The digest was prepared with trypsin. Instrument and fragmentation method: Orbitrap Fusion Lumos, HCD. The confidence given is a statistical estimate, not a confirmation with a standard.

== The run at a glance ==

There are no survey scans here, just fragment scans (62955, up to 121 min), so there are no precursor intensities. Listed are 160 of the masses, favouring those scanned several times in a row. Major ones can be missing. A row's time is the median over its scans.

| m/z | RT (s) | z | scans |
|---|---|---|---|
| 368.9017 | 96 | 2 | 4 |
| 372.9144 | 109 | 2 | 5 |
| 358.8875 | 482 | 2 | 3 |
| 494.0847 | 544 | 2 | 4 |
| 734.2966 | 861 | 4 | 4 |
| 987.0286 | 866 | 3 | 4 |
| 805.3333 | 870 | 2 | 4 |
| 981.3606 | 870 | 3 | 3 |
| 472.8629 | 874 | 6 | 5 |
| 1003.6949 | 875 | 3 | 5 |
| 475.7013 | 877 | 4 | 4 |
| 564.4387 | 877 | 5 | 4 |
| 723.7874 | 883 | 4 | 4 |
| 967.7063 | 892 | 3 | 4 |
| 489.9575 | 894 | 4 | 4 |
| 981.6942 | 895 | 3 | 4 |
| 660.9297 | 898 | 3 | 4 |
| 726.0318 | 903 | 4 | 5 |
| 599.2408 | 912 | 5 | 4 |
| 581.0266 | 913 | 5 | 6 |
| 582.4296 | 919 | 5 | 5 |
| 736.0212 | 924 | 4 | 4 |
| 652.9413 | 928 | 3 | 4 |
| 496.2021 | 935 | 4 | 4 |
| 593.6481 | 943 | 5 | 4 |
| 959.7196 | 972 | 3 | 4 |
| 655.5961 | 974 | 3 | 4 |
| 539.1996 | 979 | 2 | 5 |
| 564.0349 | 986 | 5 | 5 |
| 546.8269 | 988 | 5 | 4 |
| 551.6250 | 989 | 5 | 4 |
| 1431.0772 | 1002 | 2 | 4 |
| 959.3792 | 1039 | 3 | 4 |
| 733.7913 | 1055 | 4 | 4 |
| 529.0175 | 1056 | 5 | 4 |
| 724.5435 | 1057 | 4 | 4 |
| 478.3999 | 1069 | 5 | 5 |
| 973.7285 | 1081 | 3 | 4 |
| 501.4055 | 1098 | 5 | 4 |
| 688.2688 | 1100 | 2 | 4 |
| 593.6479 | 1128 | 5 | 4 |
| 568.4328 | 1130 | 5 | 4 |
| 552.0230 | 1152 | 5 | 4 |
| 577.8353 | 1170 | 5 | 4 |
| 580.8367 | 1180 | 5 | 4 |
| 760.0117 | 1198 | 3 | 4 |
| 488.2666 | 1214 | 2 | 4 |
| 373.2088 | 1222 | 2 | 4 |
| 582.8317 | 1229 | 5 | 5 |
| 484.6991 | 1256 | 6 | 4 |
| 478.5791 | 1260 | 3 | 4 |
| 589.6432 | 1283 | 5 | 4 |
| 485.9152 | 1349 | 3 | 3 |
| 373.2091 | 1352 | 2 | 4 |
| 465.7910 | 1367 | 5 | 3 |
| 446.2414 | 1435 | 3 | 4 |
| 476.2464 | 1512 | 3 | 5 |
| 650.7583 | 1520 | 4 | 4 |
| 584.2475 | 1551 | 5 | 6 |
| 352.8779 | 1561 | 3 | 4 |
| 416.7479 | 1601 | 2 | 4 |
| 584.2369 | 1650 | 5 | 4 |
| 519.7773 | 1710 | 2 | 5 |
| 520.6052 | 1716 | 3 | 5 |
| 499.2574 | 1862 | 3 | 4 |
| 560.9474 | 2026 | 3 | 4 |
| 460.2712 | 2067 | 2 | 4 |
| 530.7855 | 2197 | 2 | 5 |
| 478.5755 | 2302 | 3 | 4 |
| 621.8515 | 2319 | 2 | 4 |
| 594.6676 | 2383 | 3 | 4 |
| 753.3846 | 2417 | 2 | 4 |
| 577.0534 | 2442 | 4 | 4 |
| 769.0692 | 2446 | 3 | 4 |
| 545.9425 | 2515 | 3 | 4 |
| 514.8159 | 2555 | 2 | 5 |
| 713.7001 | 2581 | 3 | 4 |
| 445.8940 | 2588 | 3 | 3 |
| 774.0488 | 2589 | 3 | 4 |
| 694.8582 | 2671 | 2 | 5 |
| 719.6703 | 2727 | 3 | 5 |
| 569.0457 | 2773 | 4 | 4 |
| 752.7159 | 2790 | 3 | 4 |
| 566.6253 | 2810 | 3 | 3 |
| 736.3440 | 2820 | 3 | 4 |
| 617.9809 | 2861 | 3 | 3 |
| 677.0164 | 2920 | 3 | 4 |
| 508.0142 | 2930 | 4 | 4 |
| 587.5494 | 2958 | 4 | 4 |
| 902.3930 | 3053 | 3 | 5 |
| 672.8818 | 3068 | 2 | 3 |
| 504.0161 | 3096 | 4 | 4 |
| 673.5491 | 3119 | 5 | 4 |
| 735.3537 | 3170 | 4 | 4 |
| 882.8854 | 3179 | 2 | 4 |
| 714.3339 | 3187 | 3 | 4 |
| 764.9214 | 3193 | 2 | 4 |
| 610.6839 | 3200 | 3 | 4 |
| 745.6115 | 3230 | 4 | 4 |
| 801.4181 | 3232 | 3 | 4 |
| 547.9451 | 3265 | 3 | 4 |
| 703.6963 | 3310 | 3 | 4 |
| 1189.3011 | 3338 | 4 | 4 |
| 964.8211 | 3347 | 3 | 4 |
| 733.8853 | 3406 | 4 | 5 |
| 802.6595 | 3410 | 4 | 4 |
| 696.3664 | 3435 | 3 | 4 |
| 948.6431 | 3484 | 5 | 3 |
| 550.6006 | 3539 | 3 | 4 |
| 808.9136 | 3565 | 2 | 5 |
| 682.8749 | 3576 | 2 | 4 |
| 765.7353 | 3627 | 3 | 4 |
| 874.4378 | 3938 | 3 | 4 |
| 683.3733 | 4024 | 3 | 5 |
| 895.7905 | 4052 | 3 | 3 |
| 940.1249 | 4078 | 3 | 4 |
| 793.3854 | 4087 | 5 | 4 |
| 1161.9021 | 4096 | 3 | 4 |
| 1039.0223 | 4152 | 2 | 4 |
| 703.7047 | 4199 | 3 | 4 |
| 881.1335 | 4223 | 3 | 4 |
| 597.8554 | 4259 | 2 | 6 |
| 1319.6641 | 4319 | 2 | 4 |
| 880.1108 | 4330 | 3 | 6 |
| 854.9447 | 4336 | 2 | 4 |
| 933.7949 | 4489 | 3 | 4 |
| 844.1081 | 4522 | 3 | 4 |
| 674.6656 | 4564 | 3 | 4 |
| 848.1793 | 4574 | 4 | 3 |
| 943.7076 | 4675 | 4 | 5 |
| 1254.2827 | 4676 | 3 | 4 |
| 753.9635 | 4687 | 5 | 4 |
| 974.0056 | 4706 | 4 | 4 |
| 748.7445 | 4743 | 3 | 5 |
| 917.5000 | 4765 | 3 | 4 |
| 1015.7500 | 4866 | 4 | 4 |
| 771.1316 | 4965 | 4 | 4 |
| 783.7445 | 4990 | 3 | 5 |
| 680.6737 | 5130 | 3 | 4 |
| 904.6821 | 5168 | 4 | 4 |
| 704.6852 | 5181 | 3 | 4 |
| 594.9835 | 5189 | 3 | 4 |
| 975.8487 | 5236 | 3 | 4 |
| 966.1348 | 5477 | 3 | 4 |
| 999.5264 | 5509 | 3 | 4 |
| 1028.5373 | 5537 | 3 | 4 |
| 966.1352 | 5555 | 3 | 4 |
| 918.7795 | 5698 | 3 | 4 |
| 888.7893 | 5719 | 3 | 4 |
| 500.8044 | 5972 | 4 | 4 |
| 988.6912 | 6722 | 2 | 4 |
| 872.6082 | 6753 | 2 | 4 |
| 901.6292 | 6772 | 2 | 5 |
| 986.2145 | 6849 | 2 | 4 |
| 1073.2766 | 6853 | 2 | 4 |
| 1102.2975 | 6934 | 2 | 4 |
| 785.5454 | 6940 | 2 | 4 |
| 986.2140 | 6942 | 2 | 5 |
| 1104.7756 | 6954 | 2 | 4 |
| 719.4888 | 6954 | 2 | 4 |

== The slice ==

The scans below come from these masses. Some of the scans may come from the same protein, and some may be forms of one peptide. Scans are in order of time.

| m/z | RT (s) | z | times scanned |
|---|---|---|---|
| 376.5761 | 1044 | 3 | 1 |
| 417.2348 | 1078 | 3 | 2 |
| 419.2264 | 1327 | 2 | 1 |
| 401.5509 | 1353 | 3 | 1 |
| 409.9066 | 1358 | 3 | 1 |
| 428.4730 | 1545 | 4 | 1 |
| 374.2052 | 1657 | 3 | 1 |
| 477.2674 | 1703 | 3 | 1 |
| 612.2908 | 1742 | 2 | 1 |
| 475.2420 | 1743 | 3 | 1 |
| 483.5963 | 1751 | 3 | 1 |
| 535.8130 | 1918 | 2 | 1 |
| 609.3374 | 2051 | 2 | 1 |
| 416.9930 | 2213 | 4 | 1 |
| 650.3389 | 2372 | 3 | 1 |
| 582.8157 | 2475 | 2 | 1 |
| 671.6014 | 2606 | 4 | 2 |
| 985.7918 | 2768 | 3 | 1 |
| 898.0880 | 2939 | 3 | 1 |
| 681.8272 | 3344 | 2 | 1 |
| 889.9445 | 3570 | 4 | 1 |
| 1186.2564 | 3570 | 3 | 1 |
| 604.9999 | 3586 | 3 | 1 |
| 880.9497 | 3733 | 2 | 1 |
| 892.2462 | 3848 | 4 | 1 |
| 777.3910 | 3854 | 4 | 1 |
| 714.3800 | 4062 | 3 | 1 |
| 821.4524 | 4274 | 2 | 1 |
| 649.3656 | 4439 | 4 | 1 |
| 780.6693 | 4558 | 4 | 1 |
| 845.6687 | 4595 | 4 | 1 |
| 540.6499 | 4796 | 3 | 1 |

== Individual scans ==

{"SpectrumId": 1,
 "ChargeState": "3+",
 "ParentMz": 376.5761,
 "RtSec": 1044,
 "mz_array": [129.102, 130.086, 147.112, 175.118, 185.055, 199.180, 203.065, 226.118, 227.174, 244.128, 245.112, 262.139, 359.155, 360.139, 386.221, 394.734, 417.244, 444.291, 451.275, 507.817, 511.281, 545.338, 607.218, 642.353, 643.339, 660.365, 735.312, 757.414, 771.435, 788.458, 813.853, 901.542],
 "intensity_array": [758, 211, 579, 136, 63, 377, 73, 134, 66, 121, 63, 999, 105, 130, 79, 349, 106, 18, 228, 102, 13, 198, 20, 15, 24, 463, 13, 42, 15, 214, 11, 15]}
Best candidate: LLIKDKIER (99%)
Peak annotations: {"175.118": "y1", "417.244": "y3", "545.338": "y4", "660.365": "y5", "788.458": "y6", "394.734": "y6 2+", "901.542": "y7", "451.275": "y7 2+", "507.817": "y8 2+", "227.174": "b2", "642.353": "y5-H2O", "643.339": "y5-NH3", "771.435": "y6-NH3", "386.221": "y6-NH3 2+", "199.180": "a2", "244.128": "KD internal"}

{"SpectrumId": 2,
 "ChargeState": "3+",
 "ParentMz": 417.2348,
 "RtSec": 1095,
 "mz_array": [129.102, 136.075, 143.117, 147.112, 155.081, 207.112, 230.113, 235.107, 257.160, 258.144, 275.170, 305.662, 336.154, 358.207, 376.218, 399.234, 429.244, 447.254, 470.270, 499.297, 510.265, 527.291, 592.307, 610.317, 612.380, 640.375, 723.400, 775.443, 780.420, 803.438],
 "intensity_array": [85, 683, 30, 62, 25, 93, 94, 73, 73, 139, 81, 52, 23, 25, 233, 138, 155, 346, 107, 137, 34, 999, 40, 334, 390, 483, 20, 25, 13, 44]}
Best candidate: SFGTIRIAEAGK (90%)
Peak annotations: {"147.112": "y1", "275.170": "y3", "235.107": "b2", "775.443": "b7", "129.102": "y1-H2O", "257.160": "y3-H2O", "258.144": "y3-NH3", "499.297": "y10-H2O 2+", "207.112": "a2"}

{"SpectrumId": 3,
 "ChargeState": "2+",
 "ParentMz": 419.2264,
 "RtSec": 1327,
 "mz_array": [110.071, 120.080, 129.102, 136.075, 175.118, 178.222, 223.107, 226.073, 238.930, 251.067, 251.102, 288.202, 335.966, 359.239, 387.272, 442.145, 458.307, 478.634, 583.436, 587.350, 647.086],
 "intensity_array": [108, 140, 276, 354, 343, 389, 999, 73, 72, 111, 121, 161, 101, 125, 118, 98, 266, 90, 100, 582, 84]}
Best candidate: SYEAVIR (90%)
Peak annotations: {"175.118": "y1", "288.202": "y2", "387.272": "y3", "458.307": "y4", "587.350": "y5", "251.102": "b2", "223.107": "a2", "136.075": "imm Y"}

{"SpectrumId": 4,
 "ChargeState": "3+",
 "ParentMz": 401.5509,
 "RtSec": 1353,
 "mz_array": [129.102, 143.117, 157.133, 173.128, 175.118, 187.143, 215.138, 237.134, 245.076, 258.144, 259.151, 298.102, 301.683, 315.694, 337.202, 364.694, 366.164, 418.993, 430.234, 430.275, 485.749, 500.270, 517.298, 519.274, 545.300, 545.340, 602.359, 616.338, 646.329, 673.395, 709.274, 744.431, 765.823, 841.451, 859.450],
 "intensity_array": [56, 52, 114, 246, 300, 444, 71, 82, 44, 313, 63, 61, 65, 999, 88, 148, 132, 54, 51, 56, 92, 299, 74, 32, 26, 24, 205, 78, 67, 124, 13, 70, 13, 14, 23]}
Best candidate: TLEDAAGELKR (99%)
Peak annotations: {"175.118": "y1", "545.340": "y4", "602.359": "y5", "301.683": "y5 2+", "673.395": "y6", "337.202": "y6 2+", "744.431": "y7", "430.234": "y8 2+", "215.138": "b2", "841.451": "y8-H2O", "485.749": "y9-H2O 2+", "187.143": "a2"}

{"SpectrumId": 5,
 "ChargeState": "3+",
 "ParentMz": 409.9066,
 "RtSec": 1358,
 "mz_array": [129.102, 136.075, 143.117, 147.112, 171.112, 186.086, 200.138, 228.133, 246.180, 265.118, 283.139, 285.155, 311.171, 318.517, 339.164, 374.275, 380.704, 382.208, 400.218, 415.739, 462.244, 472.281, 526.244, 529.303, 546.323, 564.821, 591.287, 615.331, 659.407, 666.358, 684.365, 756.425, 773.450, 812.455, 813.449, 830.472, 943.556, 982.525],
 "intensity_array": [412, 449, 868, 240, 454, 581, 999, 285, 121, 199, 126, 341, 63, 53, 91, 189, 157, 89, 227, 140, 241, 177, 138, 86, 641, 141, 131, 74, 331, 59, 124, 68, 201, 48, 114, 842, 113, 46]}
Best candidate: VANLGNLGDKVK (99%)
Peak annotations: {"147.112": "y1", "246.180": "y2", "374.275": "y3", "546.323": "y5", "659.407": "y6", "773.450": "y7", "830.472": "y8", "415.739": "y8 2+", "943.556": "y9", "472.281": "y9 2+", "529.303": "y10 2+", "564.821": "y11 2+", "171.112": "b2", "285.155": "b3", "982.525": "b10", "129.102": "y1-H2O", "756.425": "y7-NH3", "812.455": "y8-H2O", "813.449": "y8-NH3", "143.117": "a2", "186.086": "AN internal", "200.138": "NL-CO internal", "228.133": "NL internal", "400.218": "GDKV internal"}

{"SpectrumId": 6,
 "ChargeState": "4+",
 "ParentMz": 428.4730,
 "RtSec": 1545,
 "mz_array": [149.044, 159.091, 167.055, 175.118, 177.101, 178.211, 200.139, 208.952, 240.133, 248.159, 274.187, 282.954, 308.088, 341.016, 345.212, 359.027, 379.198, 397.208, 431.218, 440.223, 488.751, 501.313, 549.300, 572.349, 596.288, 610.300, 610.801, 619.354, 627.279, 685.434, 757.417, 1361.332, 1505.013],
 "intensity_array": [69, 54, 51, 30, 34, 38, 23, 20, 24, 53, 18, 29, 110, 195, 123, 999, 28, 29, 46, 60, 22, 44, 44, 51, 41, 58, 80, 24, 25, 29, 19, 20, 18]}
Best candidate: TSGGRHPVSPWGFPTK (90%)
Peak annotations: {"248.159": "y2", "345.212": "y3", "549.300": "y5", "596.288": "b6", "440.223": "b9 2+", "488.751": "b10 2+", "610.300": "b12 2+", "431.218": "b9-H2O 2+", "159.091": "imm W", "610.801": "b12 2+ isotope"}

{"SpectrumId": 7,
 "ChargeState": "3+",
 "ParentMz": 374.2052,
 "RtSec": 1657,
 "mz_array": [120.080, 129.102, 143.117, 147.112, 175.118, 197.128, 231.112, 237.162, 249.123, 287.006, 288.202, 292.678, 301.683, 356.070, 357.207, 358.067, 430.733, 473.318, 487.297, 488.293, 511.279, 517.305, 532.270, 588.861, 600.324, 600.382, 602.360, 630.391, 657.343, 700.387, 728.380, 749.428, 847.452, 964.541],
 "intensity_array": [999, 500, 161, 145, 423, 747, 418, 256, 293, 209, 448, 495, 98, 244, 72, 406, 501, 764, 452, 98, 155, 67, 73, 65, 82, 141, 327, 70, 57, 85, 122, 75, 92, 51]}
Best candidate: ELEFEGKLR (99%)
Peak annotations: {"175.118": "y1", "288.202": "y2", "473.318": "y4", "237.162": "y4 2+", "602.360": "y5", "301.683": "y5 2+", "749.428": "y6", "292.678": "y5-H2O 2+", "430.733": "y7-H2O 2+", "120.080": "imm F"}

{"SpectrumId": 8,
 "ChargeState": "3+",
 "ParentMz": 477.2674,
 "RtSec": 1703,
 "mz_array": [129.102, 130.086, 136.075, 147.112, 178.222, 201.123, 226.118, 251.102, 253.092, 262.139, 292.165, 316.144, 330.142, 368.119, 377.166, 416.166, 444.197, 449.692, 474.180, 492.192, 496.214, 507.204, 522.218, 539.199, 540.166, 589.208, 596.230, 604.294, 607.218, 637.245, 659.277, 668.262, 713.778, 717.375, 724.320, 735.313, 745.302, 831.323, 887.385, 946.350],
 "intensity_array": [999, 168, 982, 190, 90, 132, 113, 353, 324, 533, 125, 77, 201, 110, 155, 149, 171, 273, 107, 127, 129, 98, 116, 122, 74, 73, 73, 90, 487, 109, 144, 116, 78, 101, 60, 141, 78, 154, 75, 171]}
Best candidate: KVGESIVINDDIK (80%); or something else (20%)
Peak annotations: {"147.112": "y1", "604.294": "y5", "717.375": "y6", "129.102": "y1-H2O", "130.086": "y1-NH3"}

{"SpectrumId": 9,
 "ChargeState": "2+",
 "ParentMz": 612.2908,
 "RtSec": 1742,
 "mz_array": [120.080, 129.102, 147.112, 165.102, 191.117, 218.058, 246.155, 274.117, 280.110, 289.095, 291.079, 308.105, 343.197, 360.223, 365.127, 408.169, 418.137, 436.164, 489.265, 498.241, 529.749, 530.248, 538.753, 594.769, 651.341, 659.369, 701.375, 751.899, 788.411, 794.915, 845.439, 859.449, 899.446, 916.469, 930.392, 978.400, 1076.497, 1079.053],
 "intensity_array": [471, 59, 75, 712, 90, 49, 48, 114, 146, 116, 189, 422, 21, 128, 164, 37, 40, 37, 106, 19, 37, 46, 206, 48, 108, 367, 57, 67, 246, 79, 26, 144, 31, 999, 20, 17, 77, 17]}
Best candidate: not identified

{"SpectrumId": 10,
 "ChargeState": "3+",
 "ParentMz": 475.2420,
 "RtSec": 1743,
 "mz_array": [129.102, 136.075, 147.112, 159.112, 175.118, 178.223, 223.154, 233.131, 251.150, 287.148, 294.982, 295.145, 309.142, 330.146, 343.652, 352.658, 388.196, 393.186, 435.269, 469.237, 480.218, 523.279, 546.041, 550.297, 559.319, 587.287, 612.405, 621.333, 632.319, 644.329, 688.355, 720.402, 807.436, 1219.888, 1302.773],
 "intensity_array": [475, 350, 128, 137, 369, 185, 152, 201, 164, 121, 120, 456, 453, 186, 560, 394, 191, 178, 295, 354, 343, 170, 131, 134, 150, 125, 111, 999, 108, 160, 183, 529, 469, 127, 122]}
Best candidate: HLDNHSVADFIR (99%)
Peak annotations: {"175.118": "y1", "435.269": "y3", "550.297": "y4", "621.333": "y5", "720.402": "y6", "807.436": "y7", "587.287": "y10 2+", "251.150": "b2", "480.218": "b4", "309.142": "b5 2+", "352.658": "b6 2+", "343.652": "b6-H2O 2+", "393.186": "b7-H2O 2+", "223.154": "a2", "469.237": "prec-H2O 3+"}

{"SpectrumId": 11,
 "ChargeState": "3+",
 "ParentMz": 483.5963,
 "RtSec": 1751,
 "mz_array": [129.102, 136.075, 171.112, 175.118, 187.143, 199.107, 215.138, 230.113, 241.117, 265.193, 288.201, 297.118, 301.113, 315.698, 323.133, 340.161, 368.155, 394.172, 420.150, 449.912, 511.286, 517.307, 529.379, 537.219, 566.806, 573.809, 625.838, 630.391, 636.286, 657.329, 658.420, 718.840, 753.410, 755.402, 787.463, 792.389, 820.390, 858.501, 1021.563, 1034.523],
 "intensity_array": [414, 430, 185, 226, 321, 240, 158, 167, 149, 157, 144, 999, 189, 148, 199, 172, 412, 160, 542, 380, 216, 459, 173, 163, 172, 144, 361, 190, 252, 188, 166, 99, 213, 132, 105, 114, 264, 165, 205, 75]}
Best candidate: TPTQYAEEIKIR (99%)
Peak annotations: {"175.118": "y1", "288.201": "y2", "529.379": "y4", "265.193": "y4 2+", "658.420": "y5", "787.463": "y6", "858.501": "y7", "1021.563": "y8", "511.286": "y8 2+", "625.838": "y10 2+", "449.912": "y11 3+", "199.107": "b2", "566.806": "y9-NH3 2+", "171.112": "a2", "136.075": "imm Y"}

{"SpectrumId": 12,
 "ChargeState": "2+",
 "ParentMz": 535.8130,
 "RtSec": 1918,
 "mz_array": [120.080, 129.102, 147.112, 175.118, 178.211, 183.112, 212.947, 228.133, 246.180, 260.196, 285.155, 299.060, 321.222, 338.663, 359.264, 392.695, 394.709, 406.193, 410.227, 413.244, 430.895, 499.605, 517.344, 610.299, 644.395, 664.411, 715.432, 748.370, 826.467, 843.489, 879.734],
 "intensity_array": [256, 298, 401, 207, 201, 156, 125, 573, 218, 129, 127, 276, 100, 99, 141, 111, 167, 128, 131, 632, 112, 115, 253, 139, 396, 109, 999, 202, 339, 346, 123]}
Best candidate: AGVQAGDLIVK (95%)
Peak annotations: {"147.112": "y1", "246.180": "y2", "359.264": "y3", "644.395": "y6", "715.432": "y7", "843.489": "y8", "228.133": "b3", "129.102": "y1-H2O", "826.467": "y8-NH3", "413.244": "y8-H2O 2+", "285.155": "GVQ internal"}

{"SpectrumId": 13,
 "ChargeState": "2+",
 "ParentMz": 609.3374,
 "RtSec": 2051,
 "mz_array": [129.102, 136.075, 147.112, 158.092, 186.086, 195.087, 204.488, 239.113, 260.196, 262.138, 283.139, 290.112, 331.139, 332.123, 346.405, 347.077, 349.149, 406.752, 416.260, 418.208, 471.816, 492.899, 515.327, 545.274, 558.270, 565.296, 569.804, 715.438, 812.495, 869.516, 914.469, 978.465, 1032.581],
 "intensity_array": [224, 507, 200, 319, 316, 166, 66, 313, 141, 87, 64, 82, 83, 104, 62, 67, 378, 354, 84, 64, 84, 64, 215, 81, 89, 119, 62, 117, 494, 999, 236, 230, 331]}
Best candidate: NAYGPTVVQLR (99%)
Peak annotations: {"416.260": "y3", "515.327": "y4", "715.438": "y6", "812.495": "y7", "406.752": "y7 2+", "869.516": "y8", "1032.581": "y9", "186.086": "b2", "349.149": "b3", "331.139": "b3-H2O", "332.123": "b3-NH3", "158.092": "a2", "136.075": "imm Y"}

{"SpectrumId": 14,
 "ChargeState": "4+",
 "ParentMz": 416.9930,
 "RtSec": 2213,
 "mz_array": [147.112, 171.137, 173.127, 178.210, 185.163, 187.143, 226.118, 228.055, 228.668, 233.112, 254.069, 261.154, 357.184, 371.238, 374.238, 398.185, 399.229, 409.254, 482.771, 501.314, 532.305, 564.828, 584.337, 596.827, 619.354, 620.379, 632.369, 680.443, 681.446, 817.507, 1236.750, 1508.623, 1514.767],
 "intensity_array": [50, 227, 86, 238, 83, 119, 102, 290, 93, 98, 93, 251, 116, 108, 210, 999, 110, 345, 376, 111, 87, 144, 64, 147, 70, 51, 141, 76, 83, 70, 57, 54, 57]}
Best candidate: TIRIPVHMIETINK (90%)
Peak annotations: {"147.112": "y1", "261.154": "y2", "374.238": "y3", "371.238": "b3", "680.443": "b6", "817.507": "b7", "409.254": "b7 2+", "187.143": "a2"}

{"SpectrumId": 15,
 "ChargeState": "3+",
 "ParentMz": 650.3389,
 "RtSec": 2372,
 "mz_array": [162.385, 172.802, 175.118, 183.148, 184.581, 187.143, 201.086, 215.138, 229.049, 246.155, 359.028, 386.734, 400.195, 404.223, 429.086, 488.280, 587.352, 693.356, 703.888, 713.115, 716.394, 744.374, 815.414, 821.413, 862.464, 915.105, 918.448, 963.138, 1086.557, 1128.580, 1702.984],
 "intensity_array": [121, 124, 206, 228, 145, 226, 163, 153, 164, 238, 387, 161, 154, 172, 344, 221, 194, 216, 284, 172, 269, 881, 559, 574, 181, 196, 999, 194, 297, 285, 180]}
Best candidate: LHELAEQPISDEVLEAR (99%)
Peak annotations: {"175.118": "y1", "246.155": "y2", "488.280": "y4", "587.352": "y5", "716.394": "y6", "918.448": "y8", "1128.580": "y10", "693.356": "b6", "821.413": "b7"}

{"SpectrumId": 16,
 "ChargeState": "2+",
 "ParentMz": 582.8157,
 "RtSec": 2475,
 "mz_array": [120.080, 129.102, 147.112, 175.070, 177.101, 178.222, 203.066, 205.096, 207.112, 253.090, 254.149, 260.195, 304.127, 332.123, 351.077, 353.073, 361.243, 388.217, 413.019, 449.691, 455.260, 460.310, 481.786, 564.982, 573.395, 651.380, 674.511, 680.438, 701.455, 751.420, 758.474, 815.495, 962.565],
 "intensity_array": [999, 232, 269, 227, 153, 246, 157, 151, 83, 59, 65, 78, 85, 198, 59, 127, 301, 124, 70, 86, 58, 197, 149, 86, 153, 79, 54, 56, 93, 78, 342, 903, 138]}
Best candidate: DSFGGQIVTIK (99%)
Peak annotations: {"147.112": "y1", "260.195": "y2", "361.243": "y3", "460.310": "y4", "573.395": "y5", "701.455": "y6", "758.474": "y7", "815.495": "y8", "962.565": "y9", "481.786": "y9 2+", "203.066": "b2", "129.102": "y1-H2O", "332.123": "b3-H2O", "175.070": "a2", "177.101": "FG-CO internal", "205.096": "FG internal", "120.080": "imm F"}

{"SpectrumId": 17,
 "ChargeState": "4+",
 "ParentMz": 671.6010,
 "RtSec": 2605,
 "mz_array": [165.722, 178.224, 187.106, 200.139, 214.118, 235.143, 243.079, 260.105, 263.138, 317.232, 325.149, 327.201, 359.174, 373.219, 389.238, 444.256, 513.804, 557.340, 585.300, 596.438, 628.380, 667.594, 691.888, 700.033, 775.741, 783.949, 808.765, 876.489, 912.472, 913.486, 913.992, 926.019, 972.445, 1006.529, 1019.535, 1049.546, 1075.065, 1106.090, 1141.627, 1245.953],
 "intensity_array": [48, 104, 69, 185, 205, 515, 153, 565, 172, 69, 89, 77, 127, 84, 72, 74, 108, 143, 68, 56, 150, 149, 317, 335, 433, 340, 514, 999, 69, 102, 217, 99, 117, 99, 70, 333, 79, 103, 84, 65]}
Best candidate: MQVNISGQHVEVTQPLRDYVLEK (90%)
Peak annotations: {"389.238": "y3", "913.486": "y15 2+", "1049.546": "y18 2+", "700.033": "y18 3+", "1106.090": "y19 2+", "775.741": "y20 3+", "808.765": "y21 3+", "260.105": "b2", "359.174": "b3", "243.079": "b2-NH3", "327.201": "VNI internal", "913.992": "y15 2+ isotope"}
Looks chimeric with: YVGQAIAAVDKAGAAALAPTR/3 at m/z 672.04, with b2 263.138, y3 373.219, y4 444.256, y5 557.340, y6 628.380, y12 1141.627

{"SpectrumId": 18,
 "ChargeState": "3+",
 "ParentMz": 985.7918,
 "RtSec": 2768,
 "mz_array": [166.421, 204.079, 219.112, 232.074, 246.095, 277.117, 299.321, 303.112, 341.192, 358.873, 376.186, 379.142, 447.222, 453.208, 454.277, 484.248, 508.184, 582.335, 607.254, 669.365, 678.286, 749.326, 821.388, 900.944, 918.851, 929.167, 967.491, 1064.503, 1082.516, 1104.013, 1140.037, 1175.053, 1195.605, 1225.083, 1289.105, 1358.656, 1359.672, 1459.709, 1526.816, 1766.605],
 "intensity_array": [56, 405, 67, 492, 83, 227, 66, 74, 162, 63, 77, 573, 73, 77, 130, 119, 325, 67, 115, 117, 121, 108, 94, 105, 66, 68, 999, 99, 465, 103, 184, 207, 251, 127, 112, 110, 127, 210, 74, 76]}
Best candidate: C(cam)AFEVAAYDQGANVTYIDPNSSQIGHK (99%)
Peak annotations: {"341.192": "y3", "454.277": "y4", "582.335": "y5", "669.365": "y6", "967.491": "y9", "484.248": "y9 2+", "1082.516": "y10", "1195.605": "y11", "1358.656": "y12", "1459.709": "y13", "900.944": "y17 2+", "1104.013": "y20 2+", "1175.053": "y22 2+", "1289.105": "y24 2+", "232.074": "b2", "379.142": "b3", "508.184": "b4", "607.254": "b5", "678.286": "b6", "749.326": "b7", "1064.503": "y10-H2O", "204.079": "a2", "219.112": "AF internal", "277.117": "FE internal", "376.186": "FEV internal", "447.222": "AFEV internal"}

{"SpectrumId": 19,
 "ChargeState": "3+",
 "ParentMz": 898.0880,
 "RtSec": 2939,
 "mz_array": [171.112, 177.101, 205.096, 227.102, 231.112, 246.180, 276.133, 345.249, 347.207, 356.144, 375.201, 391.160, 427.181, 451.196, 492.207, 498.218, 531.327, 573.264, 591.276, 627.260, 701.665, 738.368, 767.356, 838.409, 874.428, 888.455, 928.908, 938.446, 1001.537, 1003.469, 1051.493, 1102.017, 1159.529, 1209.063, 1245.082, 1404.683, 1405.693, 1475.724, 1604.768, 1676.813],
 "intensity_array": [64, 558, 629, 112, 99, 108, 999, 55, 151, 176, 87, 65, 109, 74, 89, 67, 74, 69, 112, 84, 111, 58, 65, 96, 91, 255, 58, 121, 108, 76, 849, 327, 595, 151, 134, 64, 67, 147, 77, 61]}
Best candidate: GFAVDTPEQ(deam)AAEAC(cam)DKIGGNEWVVK (95%)
Peak annotations: {"246.180": "y2", "345.249": "y3", "531.327": "y4", "888.455": "y8", "1001.537": "y9", "1404.683": "y12", "1475.724": "y13", "738.368": "y13 2+", "1604.768": "y14", "838.409": "y15 2+", "938.446": "y17 2+", "1051.493": "y19 2+", "1102.017": "y20 2+", "1159.529": "y21 2+", "1209.063": "y22 2+", "205.096": "b2", "276.133": "b3", "375.201": "b4", "591.276": "b6", "573.264": "b6-H2O", "177.101": "a2", "347.207": "a4", "171.112": "AV internal", "227.102": "PE internal", "356.144": "PEQ(deam) internal", "427.181": "PEQ(deam)A internal", "498.218": "PEQ(deam)AA internal", "627.260": "PEQ(deam)AAE internal", "1405.693": "y12 isotope"}

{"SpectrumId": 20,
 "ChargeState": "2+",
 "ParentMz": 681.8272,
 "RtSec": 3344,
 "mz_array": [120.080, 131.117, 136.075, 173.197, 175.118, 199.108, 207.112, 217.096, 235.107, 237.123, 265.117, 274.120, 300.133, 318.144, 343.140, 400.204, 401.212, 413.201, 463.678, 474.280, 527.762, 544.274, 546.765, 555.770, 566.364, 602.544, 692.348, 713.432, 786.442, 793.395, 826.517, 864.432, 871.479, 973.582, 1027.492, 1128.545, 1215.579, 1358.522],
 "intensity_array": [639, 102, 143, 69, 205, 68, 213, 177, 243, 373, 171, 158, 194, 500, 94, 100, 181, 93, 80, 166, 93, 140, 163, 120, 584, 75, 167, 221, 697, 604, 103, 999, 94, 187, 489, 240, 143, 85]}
Best candidate: FSTYATW(diox)WIR (85%); or something else (15%)
Peak annotations: {"175.118": "y1", "474.280": "y3", "692.348": "y4", "793.395": "y5", "864.432": "y6", "1027.492": "y7", "1128.545": "y8", "1215.579": "y9", "235.107": "b2", "555.770": "y8-H2O 2+", "217.096": "b2-H2O", "318.144": "b3-H2O", "207.112": "a2", "237.123": "TY-CO internal", "265.117": "TY internal", "120.080": "imm F", "136.075": "imm Y"}

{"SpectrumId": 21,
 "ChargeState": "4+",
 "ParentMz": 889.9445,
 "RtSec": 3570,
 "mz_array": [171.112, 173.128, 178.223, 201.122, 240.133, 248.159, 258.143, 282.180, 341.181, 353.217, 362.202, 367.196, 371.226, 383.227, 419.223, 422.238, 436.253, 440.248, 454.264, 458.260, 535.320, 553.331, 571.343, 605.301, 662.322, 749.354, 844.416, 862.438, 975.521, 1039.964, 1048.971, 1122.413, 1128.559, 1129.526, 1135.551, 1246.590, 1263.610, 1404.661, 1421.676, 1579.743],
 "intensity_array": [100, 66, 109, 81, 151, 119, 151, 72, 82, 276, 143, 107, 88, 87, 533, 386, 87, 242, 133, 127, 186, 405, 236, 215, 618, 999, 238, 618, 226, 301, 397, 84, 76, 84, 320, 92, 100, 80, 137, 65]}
Best candidate: GDFKPNVNEQPGSASVVQSISSSLNGIGYSGIGYK (60%); or something else (40%)
Peak annotations: {"367.196": "y3", "844.416": "y8", "1128.559": "y11", "1129.526": "b10", "1263.610": "b25-NH3 2+"}
Looks chimeric with: VASISLPTSC(cam)ASAGTQC(cam)LISGWGNTK/3 at m/z 889.44, with b2 171.112, y2 248.159, b3 258.143, y3 362.202, b4 371.226, y4 419.223, b5 458.260, b6 571.343, y5 605.301, y6 662.322, y7 749.354, y8 862.438, y9 975.521, y10 1135.551, y13 1421.676

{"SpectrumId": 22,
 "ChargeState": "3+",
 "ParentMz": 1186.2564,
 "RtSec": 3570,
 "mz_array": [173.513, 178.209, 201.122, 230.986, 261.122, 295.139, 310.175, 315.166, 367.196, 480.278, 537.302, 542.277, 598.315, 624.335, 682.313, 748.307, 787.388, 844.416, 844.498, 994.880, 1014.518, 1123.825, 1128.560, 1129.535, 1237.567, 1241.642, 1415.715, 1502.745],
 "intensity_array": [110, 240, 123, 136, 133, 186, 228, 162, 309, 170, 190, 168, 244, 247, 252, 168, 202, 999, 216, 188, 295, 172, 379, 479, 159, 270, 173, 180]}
Best candidate: GDFKPNVNEQPGSASVVQSISSSLNGIGYSGIGYK (90%)
Peak annotations: {"310.175": "y2", "367.196": "y3", "480.278": "y4", "537.302": "y5", "624.335": "y6", "787.388": "y7", "844.416": "y8", "1014.518": "y10", "1128.560": "y11", "1241.642": "y12", "1415.715": "y14", "1502.745": "y15", "1129.535": "b10", "201.122": "SI internal", "315.166": "VQS internal", "682.313": "PNVNEQ internal"}

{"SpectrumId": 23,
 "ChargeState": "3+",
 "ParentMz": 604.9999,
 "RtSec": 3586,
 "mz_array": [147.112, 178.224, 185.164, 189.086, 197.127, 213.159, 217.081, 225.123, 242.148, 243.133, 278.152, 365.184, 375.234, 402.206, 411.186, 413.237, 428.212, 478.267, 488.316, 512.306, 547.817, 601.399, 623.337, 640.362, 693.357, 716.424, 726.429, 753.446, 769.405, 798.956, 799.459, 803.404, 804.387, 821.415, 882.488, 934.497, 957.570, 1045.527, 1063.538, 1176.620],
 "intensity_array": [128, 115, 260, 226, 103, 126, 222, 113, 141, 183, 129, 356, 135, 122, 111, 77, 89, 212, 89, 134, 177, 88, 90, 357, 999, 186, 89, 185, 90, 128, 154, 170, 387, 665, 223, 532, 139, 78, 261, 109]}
Best candidate: SEFLLEHGAIDLIISR (90%)
Peak annotations: {"375.234": "y3", "488.316": "y4", "601.399": "y5", "716.424": "y6", "957.570": "y9", "547.817": "y10 2+", "798.956": "y14 2+", "217.081": "b2", "189.086": "a2", "799.459": "y14 2+ isotope"}

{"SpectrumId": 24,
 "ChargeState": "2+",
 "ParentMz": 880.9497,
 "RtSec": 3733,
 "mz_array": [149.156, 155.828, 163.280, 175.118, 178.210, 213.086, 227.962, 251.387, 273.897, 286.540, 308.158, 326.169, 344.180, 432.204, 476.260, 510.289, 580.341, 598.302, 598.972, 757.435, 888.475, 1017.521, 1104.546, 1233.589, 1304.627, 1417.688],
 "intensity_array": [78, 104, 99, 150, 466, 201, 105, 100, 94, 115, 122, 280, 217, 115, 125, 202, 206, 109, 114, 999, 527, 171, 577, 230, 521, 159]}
Best candidate: ETIIAESEMPALMGLR (99%)
Peak annotations: {"175.118": "y1", "476.260": "y4", "757.435": "y7", "888.475": "y8", "1017.521": "y9", "1104.546": "y10", "1233.589": "y11", "1304.627": "y12", "344.180": "b3", "213.086": "b2-H2O", "326.169": "b3-H2O", "510.289": "b5-H2O"}

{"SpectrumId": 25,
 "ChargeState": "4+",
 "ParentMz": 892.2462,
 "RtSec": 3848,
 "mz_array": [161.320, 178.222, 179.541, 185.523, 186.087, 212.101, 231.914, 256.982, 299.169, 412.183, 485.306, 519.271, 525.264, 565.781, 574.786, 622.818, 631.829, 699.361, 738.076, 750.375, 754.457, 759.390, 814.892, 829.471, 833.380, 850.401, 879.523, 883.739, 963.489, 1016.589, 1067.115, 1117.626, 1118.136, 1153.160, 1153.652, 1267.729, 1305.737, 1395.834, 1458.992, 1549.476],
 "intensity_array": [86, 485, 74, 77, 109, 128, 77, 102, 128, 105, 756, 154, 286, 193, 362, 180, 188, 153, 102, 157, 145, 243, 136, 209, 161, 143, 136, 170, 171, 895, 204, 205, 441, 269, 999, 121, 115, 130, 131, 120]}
Best candidate: QVGDHLAELGQLATTPEANIIKLPNISASVPQLK (90%)
Peak annotations: {"485.306": "y4", "829.471": "y8", "1153.652": "y11", "754.457": "y14 2+", "1016.589": "y19 2+", "1067.115": "y20 2+", "1117.626": "y21 2+", "1153.160": "y22 2+", "850.401": "b8", "963.489": "b9", "574.786": "b11 2+", "833.380": "b8-NH3", "565.781": "b11-H2O 2+", "622.818": "b12-NH3 2+", "759.390": "b15-NH3 2+", "186.087": "GQ internal", "212.101": "PN internal", "299.169": "LGQ internal", "412.183": "PEAN internal", "525.264": "PEANI internal", "1118.136": "y21 2+ isotope"}

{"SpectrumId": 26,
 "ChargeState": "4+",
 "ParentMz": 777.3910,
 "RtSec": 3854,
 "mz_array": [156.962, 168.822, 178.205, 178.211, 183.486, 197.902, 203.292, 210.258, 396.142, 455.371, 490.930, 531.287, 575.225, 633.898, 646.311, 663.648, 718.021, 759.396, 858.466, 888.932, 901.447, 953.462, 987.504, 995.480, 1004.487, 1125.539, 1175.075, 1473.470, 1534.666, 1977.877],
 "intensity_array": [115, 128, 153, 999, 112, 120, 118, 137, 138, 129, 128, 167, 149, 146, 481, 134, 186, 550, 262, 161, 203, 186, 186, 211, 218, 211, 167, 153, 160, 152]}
Best candidate: LGYQHLPQDHFTPLEETLEVLDEQVR (90%)
Peak annotations: {"531.287": "y4", "646.311": "y5", "759.396": "y6", "858.466": "y7", "987.504": "y8", "888.932": "b15 2+", "953.462": "b16 2+", "995.480": "b17-NH3 2+"}

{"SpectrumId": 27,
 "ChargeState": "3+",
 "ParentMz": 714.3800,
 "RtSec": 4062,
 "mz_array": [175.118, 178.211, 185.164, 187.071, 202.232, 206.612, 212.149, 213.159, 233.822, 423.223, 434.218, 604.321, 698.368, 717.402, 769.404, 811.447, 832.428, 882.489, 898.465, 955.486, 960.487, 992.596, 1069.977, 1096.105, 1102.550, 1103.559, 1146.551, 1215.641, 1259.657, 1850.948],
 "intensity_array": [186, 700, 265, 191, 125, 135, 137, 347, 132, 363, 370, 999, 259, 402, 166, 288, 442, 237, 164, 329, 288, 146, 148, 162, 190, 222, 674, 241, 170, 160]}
Best candidate: LTDSPAILAIGEQDLGLQMR (99%)
Peak annotations: {"175.118": "y1", "434.218": "y3", "604.321": "y5", "717.402": "y6", "832.428": "y7", "960.487": "y8", "1146.551": "y10", "698.368": "b7", "811.447": "b8", "882.489": "b9", "955.486": "y18-NH3 2+", "187.071": "GE internal"}

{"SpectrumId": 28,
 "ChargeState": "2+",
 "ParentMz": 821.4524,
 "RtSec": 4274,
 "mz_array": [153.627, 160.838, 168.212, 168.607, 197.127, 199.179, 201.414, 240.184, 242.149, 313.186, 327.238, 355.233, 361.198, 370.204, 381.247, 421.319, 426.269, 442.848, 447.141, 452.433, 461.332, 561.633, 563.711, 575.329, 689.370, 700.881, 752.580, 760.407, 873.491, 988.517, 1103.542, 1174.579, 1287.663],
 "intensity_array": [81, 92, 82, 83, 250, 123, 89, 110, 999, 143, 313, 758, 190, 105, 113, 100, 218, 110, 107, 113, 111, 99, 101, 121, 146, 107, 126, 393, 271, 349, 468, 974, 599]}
Best candidate: GALIIADDLANTVWR(me) (45%); or something else (55%)
Peak annotations: {"575.329": "y4", "689.370": "y5", "760.407": "y6", "873.491": "y7", "988.517": "y8", "1103.542": "y9", "1174.579": "y10", "1287.663": "y11", "700.881": "y12 2+", "242.149": "b3", "355.233": "b4", "327.238": "a4"}

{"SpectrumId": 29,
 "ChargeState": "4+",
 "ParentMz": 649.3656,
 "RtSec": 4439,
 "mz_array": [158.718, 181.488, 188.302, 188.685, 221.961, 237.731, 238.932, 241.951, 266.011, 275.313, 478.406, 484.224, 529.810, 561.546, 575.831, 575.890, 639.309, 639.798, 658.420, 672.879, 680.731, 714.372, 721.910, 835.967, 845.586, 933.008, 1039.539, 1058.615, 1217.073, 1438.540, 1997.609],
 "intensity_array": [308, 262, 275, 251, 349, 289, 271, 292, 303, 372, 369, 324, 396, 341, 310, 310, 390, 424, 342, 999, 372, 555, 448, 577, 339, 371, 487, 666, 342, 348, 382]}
Best candidate: SKGNVLDPLDIVDGITLDALLEKR (90%)
Peak annotations: {"658.420": "y5", "1058.615": "y9", "529.810": "y9 2+", "721.910": "y13 2+", "835.967": "y15 2+", "714.372": "b7", "1039.539": "b10"}

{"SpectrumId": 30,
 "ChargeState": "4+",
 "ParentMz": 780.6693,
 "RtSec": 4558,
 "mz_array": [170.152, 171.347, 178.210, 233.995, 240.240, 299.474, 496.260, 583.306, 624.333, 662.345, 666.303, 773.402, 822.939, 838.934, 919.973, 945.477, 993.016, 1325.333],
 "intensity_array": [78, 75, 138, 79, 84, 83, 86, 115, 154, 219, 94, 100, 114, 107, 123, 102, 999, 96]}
Best candidate: GSPIDLPVSGVIPGWVE(me)GLQLMHVGEKYK (35%); or something else (65%)
Peak annotations: {"624.333": "y5", "773.402": "y13 2+", "822.939": "y14 2+", "993.016": "y17 2+", "662.345": "y17 3+", "583.306": "b6"}

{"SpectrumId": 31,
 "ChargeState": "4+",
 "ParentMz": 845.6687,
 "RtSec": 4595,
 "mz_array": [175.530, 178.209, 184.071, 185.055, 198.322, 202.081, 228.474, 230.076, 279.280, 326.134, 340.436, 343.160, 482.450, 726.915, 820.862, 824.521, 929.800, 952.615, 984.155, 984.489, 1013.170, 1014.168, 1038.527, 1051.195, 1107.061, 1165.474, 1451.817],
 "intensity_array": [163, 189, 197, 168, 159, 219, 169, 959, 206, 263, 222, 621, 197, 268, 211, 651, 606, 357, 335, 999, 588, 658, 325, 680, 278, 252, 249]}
Best candidate: NDLSYAENFLHMMFNTPC(cam)EIKPISPVLAK (90%)
Peak annotations: {"824.521": "y8", "952.615": "y9", "1451.817": "y13", "1038.527": "y18 2+", "1107.061": "y19 2+", "929.800": "y24 3+", "984.155": "y25 3+", "1013.170": "y26 3+", "230.076": "b2", "343.160": "b3", "326.134": "b3-NH3", "202.081": "a2", "984.489": "y25 3+ isotope"}

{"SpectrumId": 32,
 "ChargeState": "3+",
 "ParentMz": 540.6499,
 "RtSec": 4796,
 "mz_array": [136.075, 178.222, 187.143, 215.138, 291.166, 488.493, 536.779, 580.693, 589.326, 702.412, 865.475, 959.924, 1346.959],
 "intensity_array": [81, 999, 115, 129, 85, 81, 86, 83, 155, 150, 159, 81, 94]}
Best candidate: TLVGTLAVYLNALSGK (90%)
Peak annotations: {"291.166": "y3", "589.326": "y6", "702.412": "y7", "865.475": "y8", "215.138": "b2", "187.143": "a2", "136.075": "imm Y"}

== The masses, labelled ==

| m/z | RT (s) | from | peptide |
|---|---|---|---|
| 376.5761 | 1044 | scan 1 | LLIKDKIER |
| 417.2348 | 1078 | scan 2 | SFGTIRIAEAGK |
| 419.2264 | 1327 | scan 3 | SYEAVIR |
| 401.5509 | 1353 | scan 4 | TLEDAAGELKR |
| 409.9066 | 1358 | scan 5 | VANLGNLGDKVK |
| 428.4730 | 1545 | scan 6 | TSGGRHPVSPWGFPTK |
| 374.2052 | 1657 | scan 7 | ELEFEGKLR |
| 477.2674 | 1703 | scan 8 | KVGESIVINDDIK (uncertain) |
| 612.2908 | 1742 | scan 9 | unlabelled |
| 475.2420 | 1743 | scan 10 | HLDNHSVADFIR |
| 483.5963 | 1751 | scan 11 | TPTQYAEEIKIR |
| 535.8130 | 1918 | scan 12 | AGVQAGDLIVK |
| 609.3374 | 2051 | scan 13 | NAYGPTVVQLR |
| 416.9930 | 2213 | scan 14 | TIRIPVHMIETINK |
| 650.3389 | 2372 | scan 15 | LHELAEQPISDEVLEAR |
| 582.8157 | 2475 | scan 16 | DSFGGQIVTIK |
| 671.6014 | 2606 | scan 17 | MQVNISGQHVEVTQPLRDYVLEK |
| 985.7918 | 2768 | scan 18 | C(cam)AFEVAAYDQGANVTYIDPNSSQIGHK |
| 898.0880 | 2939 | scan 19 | GFAVDTPEQ(deam)AAEAC(cam)DKIGGNEWVVK |
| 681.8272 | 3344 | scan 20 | FSTYATW(diox)WIR |
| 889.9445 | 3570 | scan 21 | GDFKPNVNEQPGSASVVQSISSSLNGIGYSGIGYK (uncertain) |
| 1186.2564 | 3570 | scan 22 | GDFKPNVNEQPGSASVVQSISSSLNGIGYSGIGYK |
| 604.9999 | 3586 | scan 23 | SEFLLEHGAIDLIISR |
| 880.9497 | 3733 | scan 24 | ETIIAESEMPALMGLR |
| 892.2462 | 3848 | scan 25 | QVGDHLAELGQLATTPEANIIKLPNISASVPQLK |
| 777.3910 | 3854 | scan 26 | LGYQHLPQDHFTPLEETLEVLDEQVR |
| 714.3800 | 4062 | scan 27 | LTDSPAILAIGEQDLGLQMR |
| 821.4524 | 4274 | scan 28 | GALIIADDLANTVWR(me) (only a guess) |
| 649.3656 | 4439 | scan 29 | SKGNVLDPLDIVDGITLDALLEKR |
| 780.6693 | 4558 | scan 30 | GSPIDLPVSGVIPGWVE(me)GLQLMHVGEKYK (only a guess) |
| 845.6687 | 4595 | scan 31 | NDLSYAENFLHMMFNTPC(cam)EIKPISPVLAK |
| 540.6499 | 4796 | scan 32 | TLVGTLAVYLNALSGK |